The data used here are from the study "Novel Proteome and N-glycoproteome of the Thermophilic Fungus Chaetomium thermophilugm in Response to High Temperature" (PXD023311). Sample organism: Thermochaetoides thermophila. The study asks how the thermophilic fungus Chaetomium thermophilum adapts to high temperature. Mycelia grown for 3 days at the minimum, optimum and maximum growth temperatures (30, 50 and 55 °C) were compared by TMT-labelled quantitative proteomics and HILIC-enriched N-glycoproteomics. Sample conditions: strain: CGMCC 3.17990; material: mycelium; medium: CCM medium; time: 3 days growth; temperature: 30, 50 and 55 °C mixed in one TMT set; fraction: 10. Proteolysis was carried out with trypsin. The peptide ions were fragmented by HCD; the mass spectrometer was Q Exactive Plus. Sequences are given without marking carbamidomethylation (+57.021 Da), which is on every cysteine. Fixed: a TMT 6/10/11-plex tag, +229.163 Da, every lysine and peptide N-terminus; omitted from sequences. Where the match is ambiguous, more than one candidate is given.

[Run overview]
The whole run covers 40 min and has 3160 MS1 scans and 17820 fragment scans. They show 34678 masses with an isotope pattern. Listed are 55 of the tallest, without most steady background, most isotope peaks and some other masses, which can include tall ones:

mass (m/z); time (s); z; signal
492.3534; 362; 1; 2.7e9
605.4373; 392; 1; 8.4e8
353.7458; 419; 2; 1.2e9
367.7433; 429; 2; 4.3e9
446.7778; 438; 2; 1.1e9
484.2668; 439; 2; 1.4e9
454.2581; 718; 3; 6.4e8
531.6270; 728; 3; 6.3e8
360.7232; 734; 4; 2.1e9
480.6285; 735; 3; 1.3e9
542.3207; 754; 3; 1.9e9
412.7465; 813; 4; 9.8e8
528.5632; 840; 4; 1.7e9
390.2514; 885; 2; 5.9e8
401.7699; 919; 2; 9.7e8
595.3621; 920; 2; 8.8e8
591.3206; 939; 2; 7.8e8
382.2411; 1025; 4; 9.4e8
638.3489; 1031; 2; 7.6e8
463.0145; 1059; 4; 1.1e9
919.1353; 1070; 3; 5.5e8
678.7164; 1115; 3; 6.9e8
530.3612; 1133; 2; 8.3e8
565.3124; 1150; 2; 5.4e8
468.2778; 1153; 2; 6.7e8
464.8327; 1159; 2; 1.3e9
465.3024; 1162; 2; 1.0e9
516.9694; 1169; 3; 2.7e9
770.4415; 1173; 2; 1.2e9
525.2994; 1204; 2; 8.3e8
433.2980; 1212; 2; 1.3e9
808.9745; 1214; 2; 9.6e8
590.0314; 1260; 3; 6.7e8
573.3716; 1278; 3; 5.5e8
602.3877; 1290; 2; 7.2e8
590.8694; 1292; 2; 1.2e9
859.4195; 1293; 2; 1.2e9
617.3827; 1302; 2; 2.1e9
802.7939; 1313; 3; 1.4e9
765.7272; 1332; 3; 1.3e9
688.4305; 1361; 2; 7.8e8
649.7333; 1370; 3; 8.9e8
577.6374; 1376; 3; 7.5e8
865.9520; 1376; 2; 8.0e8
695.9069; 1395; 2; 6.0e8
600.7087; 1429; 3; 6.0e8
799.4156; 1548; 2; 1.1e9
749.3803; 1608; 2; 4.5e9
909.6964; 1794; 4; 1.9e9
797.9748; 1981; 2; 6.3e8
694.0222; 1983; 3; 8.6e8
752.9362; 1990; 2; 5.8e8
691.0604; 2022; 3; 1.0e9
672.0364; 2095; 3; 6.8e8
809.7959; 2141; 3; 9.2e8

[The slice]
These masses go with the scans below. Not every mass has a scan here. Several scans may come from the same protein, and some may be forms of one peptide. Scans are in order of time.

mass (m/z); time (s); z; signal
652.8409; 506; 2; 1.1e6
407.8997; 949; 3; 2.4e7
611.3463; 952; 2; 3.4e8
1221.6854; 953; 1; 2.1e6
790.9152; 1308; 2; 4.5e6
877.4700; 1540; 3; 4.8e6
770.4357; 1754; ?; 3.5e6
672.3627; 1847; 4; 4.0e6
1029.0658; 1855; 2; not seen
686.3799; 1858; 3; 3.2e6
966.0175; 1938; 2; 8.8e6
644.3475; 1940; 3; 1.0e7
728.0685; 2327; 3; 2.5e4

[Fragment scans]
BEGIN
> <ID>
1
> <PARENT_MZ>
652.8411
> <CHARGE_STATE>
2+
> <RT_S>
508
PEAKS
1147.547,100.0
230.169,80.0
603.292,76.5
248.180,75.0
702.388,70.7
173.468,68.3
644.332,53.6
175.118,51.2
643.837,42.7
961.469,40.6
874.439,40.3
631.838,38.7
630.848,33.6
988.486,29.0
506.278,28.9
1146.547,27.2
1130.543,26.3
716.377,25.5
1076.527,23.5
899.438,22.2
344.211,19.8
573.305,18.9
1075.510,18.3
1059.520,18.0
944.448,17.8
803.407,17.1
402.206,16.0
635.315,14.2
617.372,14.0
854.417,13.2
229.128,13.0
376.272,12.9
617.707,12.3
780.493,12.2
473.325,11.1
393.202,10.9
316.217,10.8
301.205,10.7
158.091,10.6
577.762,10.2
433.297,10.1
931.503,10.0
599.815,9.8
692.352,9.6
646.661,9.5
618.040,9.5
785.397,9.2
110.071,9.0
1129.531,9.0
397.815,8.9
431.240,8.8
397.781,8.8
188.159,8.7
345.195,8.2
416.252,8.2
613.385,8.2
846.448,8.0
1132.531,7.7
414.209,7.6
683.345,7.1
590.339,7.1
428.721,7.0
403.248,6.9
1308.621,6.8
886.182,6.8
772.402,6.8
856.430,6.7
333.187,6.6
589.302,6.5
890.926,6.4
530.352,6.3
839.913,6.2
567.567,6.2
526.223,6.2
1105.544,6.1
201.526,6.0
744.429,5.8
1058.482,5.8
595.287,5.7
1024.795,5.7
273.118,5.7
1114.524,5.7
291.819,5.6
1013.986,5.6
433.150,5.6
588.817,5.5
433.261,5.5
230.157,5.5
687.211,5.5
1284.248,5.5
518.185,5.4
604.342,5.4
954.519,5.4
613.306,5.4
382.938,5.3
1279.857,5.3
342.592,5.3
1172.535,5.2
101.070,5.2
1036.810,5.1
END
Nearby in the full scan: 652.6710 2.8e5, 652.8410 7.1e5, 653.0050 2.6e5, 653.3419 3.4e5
Sequence: NSGDISANAAR
Probability: 99%
Fragment ions:
mz,ion
158.091,y1-17
175.118,y1
229.128,y2-17
230.169,whole tag
273.118,int(SAN)
316.217,a1
344.211,b1
403.248,a2
414.209,y4-17
428.721,y9-18^2
431.240,b2
589.302,y6
603.292,b4
643.837,p-18^2
644.332,p-17^2
702.388,y7
716.377,b5
785.397,b6-18
803.407,b6
846.448,a7
856.430,b7-18
874.439,b7
944.448,y10-17
961.469,y10
988.486,b8
1059.520,b9
1130.543,b10

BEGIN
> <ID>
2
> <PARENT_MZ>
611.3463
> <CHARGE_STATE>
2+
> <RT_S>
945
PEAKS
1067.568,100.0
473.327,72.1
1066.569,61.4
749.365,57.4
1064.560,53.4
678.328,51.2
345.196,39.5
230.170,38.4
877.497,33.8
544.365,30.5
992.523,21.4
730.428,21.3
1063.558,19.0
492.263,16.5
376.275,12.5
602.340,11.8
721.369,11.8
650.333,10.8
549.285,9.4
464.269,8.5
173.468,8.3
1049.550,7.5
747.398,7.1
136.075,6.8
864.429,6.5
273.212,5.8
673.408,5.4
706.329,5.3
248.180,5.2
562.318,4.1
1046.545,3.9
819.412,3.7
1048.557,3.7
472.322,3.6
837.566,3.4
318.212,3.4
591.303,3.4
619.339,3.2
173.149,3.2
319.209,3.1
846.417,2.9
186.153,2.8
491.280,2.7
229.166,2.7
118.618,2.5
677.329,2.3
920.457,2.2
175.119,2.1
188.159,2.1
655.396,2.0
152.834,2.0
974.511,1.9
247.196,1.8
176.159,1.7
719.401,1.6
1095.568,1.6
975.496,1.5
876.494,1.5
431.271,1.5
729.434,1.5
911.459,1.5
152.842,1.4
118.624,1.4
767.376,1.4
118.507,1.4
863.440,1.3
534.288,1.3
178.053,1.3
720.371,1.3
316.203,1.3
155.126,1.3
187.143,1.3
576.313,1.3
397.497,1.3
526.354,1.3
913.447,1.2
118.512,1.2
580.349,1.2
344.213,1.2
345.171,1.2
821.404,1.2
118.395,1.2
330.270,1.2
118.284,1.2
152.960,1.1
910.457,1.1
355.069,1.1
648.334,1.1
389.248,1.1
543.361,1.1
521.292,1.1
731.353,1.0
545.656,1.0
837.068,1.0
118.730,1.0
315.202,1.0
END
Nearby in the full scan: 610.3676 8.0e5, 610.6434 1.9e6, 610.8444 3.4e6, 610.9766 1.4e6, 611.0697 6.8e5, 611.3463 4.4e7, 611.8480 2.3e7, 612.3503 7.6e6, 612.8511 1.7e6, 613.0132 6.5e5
Sequence: DFGEAPK
Probability: 99%
Fragment ions:
mz,ion
230.170,whole tag
345.196,b1
376.275,y1
464.269,a2
473.327,y2
492.263,b2
521.292,a3
526.354,y3-18
544.365,y3
549.285,b3
602.340,p-18^2
650.333,a4
655.396,y4-18
673.408,y4
678.328,b4
721.369,a5
730.428,y5
731.353,b5-18
749.365,b5
846.417,b6
877.497,y6

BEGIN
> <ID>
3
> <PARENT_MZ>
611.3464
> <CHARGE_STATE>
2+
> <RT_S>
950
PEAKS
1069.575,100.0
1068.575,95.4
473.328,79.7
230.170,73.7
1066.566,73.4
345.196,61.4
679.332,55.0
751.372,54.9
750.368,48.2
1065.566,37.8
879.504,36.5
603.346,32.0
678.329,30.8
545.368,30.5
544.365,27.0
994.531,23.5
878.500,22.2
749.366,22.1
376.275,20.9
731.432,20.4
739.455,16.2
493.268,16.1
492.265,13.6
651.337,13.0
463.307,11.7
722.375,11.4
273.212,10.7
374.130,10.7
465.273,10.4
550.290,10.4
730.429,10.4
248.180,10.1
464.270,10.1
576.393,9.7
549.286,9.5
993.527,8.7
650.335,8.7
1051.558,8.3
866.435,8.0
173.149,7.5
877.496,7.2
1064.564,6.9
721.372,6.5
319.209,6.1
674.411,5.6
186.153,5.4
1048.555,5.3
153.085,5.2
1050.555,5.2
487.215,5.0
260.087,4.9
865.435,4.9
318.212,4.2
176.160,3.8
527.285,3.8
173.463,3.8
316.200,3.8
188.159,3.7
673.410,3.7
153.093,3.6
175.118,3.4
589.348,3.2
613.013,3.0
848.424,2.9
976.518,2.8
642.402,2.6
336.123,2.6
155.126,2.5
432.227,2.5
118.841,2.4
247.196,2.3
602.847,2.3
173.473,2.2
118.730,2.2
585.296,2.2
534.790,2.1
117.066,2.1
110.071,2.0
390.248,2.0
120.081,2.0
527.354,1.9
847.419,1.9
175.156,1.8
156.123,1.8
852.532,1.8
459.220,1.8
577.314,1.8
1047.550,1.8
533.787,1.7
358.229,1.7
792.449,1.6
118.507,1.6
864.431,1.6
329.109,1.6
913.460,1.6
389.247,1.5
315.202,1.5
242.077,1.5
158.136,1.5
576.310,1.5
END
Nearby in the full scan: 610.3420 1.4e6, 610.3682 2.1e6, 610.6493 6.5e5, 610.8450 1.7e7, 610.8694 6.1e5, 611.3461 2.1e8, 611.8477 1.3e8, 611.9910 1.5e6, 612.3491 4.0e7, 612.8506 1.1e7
The same precursor as scan 2 and at about the same time. Shared peaks include scan 2's b4, b5, y1, y2, y3, y4, y5 and y6.
Sequence: DFGEAPK
Probability: 99%
Fragment ions:
mz,ion
120.081,Imm-F
230.170,whole tag
345.196,b1
376.275,y1
464.270,a2
473.328,y2
492.265,b2
544.365,y3
549.286,b3
650.335,a4
673.410,y4
678.329,b4
721.372,a5
730.429,y5
749.366,b5
877.496,y6

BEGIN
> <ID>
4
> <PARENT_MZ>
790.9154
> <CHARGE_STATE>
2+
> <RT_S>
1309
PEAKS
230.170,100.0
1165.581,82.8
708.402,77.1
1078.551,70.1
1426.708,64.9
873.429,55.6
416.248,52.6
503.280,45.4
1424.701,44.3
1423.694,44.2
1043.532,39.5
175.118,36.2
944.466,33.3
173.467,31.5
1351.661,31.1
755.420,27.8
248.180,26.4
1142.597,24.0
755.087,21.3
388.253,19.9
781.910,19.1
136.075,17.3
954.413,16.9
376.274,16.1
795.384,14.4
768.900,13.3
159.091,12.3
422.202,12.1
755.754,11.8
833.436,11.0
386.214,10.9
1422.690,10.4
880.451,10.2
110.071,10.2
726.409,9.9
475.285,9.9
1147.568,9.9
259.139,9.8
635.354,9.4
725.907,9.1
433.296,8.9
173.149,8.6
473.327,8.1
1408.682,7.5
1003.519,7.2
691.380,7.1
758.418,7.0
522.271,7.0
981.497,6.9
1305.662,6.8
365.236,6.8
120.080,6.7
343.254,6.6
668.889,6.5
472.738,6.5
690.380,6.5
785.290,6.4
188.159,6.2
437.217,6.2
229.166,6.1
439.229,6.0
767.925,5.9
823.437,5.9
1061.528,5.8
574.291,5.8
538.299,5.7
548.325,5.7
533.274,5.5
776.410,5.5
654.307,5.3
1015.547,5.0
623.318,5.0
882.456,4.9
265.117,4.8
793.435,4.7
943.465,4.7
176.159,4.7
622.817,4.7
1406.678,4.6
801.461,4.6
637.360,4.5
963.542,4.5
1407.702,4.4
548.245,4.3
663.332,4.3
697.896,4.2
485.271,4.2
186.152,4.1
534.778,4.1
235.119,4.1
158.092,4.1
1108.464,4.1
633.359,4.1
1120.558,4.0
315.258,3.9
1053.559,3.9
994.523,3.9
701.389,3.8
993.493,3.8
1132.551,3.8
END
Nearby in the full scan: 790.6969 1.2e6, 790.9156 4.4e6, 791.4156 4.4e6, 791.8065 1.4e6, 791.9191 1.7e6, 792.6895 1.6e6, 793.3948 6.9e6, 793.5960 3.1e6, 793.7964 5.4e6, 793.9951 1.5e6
Sequence: WSPTGDAVVYTR
Probability: 99%
Fragment ions:
mz,ion
136.075,Imm-Y
158.092,y1-17
159.091,Imm-W
175.118,y1
230.170,whole tag
259.139,y2-17
265.117,int(YT)
388.253,a1
416.248,b1
422.202,y3-17
439.229,y3
475.285,a2
485.271,b2-18
503.280,b2
538.299,y4
574.291,y11-18^2
637.360,y5
691.380,y6-17
708.402,y6
781.910,p-18^2
873.429,b6
880.451,y8
944.466,b7
981.497,y9
1043.532,b8
1061.528,y10-17
1078.551,y10
1142.597,b9
1147.568,y11-18
1165.581,y11
1305.662,b10

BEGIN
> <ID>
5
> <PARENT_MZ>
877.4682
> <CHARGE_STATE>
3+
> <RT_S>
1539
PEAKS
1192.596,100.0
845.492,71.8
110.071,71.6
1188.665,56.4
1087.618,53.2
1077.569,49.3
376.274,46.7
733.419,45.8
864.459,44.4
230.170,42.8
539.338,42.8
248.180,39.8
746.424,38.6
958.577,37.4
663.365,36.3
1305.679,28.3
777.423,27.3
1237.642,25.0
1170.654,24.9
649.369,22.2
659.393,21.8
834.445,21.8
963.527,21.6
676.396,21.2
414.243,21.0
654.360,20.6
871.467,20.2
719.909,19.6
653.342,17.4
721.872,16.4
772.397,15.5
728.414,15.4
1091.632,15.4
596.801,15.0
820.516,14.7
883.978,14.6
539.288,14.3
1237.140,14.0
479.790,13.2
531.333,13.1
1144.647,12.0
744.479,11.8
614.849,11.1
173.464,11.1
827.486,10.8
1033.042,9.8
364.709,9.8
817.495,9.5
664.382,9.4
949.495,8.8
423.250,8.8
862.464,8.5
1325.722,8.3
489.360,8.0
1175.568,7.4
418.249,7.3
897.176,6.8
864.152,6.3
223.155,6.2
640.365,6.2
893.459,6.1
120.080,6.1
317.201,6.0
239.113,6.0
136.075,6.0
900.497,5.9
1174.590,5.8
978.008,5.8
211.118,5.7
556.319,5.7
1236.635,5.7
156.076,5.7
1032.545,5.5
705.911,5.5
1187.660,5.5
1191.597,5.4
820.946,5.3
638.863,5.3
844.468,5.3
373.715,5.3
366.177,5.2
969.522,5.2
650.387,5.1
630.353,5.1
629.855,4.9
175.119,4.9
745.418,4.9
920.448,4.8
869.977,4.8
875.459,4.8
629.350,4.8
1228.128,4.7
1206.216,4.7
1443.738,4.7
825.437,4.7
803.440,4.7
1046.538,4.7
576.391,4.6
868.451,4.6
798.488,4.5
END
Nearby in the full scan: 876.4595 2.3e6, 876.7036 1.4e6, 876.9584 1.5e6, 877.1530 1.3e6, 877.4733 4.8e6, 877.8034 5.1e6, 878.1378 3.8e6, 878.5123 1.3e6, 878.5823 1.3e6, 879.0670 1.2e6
Sequence: STLQSVIETHIN(deam)NVMGHYK
Probability: 99%
Fragment ions:
mz,ion
110.071,Imm-H
136.075,Imm-Y
211.118,int(TH-28)
230.170,whole tag
239.113,int(TH)
317.201,b1
366.177,int(HIN(deam))
376.274,y1
418.249,b2
531.333,b3
539.288,y7^2
539.338,y2
596.801,y8^2
653.342,y9^2
654.360,b10-18^2
659.393,b4
663.365,b10^2
676.396,y3
719.909,b11^2
721.872,y10^2
728.414,b5-18
733.419,y4
746.424,b5
772.397,y11^2
777.423,b12^2
817.495,a6
825.437,b13-18^2
827.486,b6-18
834.445,b13^2
845.492,b6
864.459,y5
871.467,p-18^3
875.459,b14-17^2
883.978,b14^2
893.459,y13^2
949.495,b15^2
958.577,b7
963.527,y6
978.008,b16^2
1046.538,b17^2
1077.569,y7
1087.618,b8
1170.654,b9-18
1175.568,y8-17
1188.665,b9
1192.596,y8
1305.679,y9
1325.722,b10

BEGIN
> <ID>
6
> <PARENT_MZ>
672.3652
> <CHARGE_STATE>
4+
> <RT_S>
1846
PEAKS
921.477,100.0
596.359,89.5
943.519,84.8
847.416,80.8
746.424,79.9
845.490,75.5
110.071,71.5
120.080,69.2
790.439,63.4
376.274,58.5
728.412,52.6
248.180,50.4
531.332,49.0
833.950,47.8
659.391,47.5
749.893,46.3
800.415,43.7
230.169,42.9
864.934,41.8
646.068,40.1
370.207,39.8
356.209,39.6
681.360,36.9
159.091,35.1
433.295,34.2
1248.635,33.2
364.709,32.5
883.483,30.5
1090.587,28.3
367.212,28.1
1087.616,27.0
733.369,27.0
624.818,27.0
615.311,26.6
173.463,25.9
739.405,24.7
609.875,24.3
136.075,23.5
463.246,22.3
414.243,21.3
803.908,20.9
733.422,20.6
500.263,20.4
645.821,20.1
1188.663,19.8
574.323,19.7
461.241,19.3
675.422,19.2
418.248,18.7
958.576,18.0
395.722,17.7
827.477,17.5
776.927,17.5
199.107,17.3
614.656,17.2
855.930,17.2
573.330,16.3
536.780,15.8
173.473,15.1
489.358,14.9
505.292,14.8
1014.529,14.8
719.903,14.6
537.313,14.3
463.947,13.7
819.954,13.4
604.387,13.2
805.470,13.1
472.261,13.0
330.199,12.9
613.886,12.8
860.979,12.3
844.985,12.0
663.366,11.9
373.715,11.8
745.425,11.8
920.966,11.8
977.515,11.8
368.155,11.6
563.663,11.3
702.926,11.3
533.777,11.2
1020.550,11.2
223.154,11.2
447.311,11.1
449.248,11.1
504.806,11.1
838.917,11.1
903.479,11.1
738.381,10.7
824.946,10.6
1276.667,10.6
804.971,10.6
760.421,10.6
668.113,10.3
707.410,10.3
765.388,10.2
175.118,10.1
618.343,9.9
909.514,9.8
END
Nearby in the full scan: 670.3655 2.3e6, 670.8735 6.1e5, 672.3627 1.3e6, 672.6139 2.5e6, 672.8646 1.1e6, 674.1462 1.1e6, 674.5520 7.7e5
Sequence: unassigned

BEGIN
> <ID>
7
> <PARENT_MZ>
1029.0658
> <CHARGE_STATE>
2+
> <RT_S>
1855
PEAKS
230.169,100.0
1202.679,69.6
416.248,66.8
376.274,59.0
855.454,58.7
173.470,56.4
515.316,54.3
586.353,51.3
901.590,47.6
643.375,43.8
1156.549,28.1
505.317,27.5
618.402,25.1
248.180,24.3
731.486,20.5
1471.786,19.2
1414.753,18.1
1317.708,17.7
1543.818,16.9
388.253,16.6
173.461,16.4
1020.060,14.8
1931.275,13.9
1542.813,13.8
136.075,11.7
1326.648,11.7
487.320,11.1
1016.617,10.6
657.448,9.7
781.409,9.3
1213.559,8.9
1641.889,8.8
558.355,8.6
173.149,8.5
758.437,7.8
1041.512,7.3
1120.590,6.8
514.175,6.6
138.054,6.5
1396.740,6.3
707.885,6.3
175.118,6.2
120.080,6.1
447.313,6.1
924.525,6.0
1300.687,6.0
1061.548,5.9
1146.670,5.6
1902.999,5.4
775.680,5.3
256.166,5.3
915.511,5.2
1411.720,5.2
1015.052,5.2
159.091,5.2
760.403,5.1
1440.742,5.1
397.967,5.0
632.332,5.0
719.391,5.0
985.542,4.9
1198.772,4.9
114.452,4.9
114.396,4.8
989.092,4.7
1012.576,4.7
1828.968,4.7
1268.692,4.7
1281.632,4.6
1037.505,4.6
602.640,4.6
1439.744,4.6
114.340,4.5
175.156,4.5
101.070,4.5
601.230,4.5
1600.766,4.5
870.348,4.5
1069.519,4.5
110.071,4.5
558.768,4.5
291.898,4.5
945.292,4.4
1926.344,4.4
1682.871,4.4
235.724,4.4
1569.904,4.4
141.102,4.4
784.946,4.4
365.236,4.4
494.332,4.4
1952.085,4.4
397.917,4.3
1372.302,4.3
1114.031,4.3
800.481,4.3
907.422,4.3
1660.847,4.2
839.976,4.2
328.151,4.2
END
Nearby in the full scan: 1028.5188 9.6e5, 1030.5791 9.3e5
Sequence: WVAGPN(deam)GEDGLLLEK
Probability: 99%
Fragment ions:
mz,ion
159.091,Imm-W
230.169,whole tag
376.274,y1
388.253,a1
416.248,b1
487.320,a2
505.317,y2
514.175,int(PN(deam)GED)
515.316,b2
558.355,a3
586.353,b3
618.402,y3
643.375,b4
707.885,y11^2
731.486,y4
855.454,b6
901.590,y6
1016.617,y7
1020.060,p-18^2
1041.512,b8
1156.549,b9
1202.679,y9
1213.559,b10
1300.687,y10-17
1317.708,y10
1326.648,b11
1396.740,y11-18
1414.753,y11
1439.744,b12
1440.742,b12 isotope
1471.786,y12
1542.813,y13
1543.818,y13 isotope
1641.889,y14

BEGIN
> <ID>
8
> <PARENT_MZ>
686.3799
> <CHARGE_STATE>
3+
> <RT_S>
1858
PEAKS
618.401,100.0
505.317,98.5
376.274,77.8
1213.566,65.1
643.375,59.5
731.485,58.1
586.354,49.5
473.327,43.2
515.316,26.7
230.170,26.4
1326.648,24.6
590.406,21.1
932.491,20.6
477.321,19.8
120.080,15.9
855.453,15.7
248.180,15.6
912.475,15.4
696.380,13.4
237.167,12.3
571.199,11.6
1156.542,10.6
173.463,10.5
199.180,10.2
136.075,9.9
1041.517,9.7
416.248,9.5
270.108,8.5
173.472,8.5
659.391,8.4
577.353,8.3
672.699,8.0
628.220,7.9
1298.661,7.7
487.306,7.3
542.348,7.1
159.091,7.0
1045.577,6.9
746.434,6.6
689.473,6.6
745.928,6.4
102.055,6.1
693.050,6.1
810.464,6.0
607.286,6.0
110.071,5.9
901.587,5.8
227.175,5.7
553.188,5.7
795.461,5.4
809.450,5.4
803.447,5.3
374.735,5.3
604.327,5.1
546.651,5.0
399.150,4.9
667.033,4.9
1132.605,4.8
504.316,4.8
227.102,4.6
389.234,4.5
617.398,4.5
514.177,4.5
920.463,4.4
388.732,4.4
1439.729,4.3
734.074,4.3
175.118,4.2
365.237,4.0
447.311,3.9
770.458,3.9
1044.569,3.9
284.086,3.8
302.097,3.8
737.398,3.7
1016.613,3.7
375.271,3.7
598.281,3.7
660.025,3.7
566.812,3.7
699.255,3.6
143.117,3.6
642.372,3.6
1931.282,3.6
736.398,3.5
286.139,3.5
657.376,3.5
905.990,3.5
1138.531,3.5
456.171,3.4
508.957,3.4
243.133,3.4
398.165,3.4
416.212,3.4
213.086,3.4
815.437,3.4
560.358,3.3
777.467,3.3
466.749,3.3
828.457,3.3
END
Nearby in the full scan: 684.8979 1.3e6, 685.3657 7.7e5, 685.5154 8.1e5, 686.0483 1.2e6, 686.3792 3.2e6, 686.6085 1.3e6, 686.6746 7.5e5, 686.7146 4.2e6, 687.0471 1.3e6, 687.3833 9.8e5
Same neutral mass as scan 7, in a different charge state and at about the same time. The peaks in common include scan 7's b11, b12, y1, y2, y3, y4, y6 and y7.
Sequence: WVAGPN(deam)GEDGLLLEK
Probability: 98%
Fragment ions:
mz,ion
102.055,Imm-E
159.091,Imm-W
199.180,int(LL-28)
213.086,int(PN(deam))
227.175,int(LL)
230.170,whole tag
243.133,int(LE)
270.108,int(GPN(deam))
284.086,int(N(deam)GE-18)
286.139,int(DGL)
302.097,int(N(deam)GE)
376.274,y1
399.150,int(PN(deam)GE)
416.248,b1
487.306,y2-18
505.317,y2
514.177,int(PN(deam)GED)
515.316,b2
571.199,int(PN(deam)GEDG)
586.354,b3
618.401,y3
643.375,b4
731.485,y4
736.398,y12^2
855.453,b6
901.587,y6
912.475,b7
1016.613,y7
1041.517,b8
1138.531,b9-18
1156.542,b9
1213.566,b10
1298.661,a11
1326.648,b11
1439.729,b12

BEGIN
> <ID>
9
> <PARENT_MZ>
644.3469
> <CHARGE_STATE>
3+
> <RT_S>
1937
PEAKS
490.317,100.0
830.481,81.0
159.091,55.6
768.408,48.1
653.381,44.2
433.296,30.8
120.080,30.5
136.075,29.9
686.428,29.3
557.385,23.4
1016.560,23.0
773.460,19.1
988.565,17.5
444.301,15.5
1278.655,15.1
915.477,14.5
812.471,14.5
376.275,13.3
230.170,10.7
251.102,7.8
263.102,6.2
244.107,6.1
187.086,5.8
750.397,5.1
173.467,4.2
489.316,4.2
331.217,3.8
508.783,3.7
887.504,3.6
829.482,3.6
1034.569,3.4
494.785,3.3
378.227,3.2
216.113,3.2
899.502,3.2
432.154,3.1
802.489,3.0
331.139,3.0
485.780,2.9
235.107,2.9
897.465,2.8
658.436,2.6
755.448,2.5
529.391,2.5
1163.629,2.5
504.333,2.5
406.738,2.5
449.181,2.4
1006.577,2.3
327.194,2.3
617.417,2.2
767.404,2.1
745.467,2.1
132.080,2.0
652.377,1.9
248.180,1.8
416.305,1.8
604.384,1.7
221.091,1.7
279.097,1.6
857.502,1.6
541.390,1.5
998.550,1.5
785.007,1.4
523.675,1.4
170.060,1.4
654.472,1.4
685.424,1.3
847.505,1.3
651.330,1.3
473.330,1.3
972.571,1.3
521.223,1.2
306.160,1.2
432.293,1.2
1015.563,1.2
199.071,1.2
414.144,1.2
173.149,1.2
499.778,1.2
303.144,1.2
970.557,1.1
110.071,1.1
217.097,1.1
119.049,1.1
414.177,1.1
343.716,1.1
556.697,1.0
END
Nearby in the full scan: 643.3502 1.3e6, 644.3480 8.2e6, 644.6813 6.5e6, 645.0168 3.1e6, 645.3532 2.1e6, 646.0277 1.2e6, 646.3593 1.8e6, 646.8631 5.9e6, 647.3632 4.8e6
Sequence: TLIESGWFDYGGK
Probability: 99%
Fragment ions:
mz,ion
120.080,Imm-F
136.075,Imm-Y
159.091,Imm-W
216.113,int(GW-28)
221.091,int(YG)
230.170,whole tag
235.107,int(FD-28)
244.107,int(GW)
251.102,int(DY-28)
263.102,int(FD)
279.097,int(DY)
327.194,y4^2
331.139,int(SGW)
331.217,b1
376.275,y1
416.305,a2
433.296,y2
444.301,b2
449.181,int(WFD)
490.317,y3
529.391,a3
557.385,b3
653.381,y4
658.436,a4
686.428,b4
745.467,a5
750.397,y5-18
755.448,b5-18
768.408,y5
773.460,b5
802.489,a6
812.471,b6-18
830.481,b6
897.465,y6-18
915.477,y6
988.565,a7
998.550,b7-18
1016.560,b7
1163.629,b8
1278.655,b9

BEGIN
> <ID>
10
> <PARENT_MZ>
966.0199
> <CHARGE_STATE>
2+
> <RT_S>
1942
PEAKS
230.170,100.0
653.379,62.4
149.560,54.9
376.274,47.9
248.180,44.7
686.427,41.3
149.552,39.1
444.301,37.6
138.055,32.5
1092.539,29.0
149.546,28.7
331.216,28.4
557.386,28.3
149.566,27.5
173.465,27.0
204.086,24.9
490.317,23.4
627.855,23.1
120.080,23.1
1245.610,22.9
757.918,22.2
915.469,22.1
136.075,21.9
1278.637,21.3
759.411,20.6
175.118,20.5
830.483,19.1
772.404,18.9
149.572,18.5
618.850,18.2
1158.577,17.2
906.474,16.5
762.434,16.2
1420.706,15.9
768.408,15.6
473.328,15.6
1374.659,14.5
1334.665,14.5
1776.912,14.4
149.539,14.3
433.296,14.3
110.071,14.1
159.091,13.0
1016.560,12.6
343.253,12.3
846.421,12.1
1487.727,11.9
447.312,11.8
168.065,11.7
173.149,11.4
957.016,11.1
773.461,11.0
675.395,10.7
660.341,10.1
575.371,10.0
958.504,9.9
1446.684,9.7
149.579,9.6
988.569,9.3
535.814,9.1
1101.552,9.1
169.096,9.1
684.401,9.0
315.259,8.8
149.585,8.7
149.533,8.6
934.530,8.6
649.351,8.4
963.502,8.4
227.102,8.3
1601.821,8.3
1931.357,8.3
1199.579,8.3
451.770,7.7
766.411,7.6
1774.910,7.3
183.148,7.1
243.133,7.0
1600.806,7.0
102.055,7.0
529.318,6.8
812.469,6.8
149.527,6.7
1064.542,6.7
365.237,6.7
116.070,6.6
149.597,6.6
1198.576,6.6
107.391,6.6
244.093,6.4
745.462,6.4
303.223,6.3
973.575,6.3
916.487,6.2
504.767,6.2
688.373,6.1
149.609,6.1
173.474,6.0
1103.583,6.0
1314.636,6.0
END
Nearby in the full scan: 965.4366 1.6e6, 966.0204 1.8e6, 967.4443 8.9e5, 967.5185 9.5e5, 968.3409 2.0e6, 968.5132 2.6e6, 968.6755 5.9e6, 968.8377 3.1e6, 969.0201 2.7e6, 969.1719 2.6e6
The same neutral mass as scan 9, in a different charge state and at about the same time. Shared peaks include scan 9's b7, b9, y1, y2, y3, y4, y5 and y6.
Sequence: TLIESGWFDYGGK
Probability: 99%
Fragment ions:
mz,ion
102.055,Imm-E
120.080,Imm-F
136.075,Imm-Y
159.091,Imm-W
230.170,whole tag
303.223,a1
331.216,b1
376.274,y1
433.296,y2
444.301,b2
490.317,y3
557.386,b3
653.379,y4
686.427,b4
745.462,a5
768.408,y5
773.461,b5
812.469,b6-18
830.483,b6
915.469,y6
957.016,p-18^2
988.569,a7
1016.560,b7
1101.552,y7
1158.577,y8
1245.610,y9
1278.637,b9
1374.659,y10
1487.727,y11
1600.806,y12
1601.821,y12 isotope

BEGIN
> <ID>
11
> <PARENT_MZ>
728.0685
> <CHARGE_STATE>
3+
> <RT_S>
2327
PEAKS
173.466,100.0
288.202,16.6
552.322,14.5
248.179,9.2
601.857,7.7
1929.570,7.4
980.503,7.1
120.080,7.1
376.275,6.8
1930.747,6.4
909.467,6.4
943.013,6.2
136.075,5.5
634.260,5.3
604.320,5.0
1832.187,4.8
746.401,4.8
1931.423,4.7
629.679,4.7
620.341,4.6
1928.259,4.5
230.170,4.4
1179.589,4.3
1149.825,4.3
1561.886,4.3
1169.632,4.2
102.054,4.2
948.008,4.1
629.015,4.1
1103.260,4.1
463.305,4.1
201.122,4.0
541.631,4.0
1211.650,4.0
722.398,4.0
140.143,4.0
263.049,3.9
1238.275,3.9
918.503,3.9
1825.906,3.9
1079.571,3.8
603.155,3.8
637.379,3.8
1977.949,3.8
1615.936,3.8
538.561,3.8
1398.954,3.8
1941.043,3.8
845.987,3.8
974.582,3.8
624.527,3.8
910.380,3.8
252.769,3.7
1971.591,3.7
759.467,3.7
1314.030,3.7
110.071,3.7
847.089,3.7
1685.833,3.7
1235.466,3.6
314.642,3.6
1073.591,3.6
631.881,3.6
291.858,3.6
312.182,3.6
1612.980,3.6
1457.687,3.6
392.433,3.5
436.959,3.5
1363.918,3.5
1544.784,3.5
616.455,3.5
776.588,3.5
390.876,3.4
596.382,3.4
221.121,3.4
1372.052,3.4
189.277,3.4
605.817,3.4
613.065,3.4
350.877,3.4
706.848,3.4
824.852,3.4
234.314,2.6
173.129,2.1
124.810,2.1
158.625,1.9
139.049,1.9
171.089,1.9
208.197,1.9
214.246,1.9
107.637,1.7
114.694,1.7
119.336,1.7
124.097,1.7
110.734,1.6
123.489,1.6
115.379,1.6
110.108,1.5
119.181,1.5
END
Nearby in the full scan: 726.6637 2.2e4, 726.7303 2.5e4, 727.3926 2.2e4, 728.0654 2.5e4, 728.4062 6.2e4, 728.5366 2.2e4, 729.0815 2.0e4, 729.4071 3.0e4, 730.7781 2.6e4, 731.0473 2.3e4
Sequence: RFTALGVEVAYTEIDIR
Probability: 60%
Fragment ions:
mz,ion
102.054,Imm-E
120.080,Imm-F
136.075,Imm-Y
230.170,whole tag
288.202,y2
552.322,b8^2
601.857,b9^2
637.379,b10^2
722.398,p-17^3
746.401,y6
909.467,y7
948.008,b15^2
980.503,y8
1079.571,y9

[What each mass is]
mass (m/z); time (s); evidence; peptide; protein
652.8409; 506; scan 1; NSGDISANAAR; Beta-xylanase (G0SBF1)
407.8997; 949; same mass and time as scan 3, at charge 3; DFGEAPK; 40S ribosomal protein S20-like protein (G0S379)
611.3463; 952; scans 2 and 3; DFGEAPK; 40S ribosomal protein S20-like protein (G0S379)
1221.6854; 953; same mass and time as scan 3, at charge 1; DFGEAPK; 40S ribosomal protein S20-like protein (G0S379)
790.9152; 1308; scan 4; WSPTGDAVVYTR; Probable dipeptidyl-aminopeptidase B (G0SHR4)
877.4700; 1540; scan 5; STLQSVIETHIN(deam)NVMGHYK; Beta-xylanase (G0SBF1)
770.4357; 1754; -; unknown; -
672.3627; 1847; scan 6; unknown; -
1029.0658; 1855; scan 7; WVAGPN(deam)GEDGLLLEK; Probable dipeptidyl-aminopeptidase B (G0SHR4)
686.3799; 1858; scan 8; WVAGPN(deam)GEDGLLLEK; Probable dipeptidyl-aminopeptidase B (G0SHR4)
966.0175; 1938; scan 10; TLIESGWFDYGGK; Probable dipeptidyl-aminopeptidase B (G0SHR4)
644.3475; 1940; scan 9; TLIESGWFDYGGK; Probable dipeptidyl-aminopeptidase B (G0SHR4)
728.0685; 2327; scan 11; RFTALGVEVAYTEIDIR (uncertain); Beta-xylanase (G0SBF1), if the peptide is right

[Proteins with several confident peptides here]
- Scans 1 and 5: 2 peptides of Beta-xylanase (CTHT_0050050, G0SBF1, Chaetomium thermophilum). These scans cover residues 82-92 and 121-139 of its 628 residues. Scan 11 may belong here too.
- Scans 4, 7, 8, 9 and 10: 3 peptides of Probable dipeptidyl-aminopeptidase B (CTHT_0073090, G0SHR4, Chaetomium thermophilum). These scans cover residues 175-189, 219-231 and 292-303 of its 923 residues.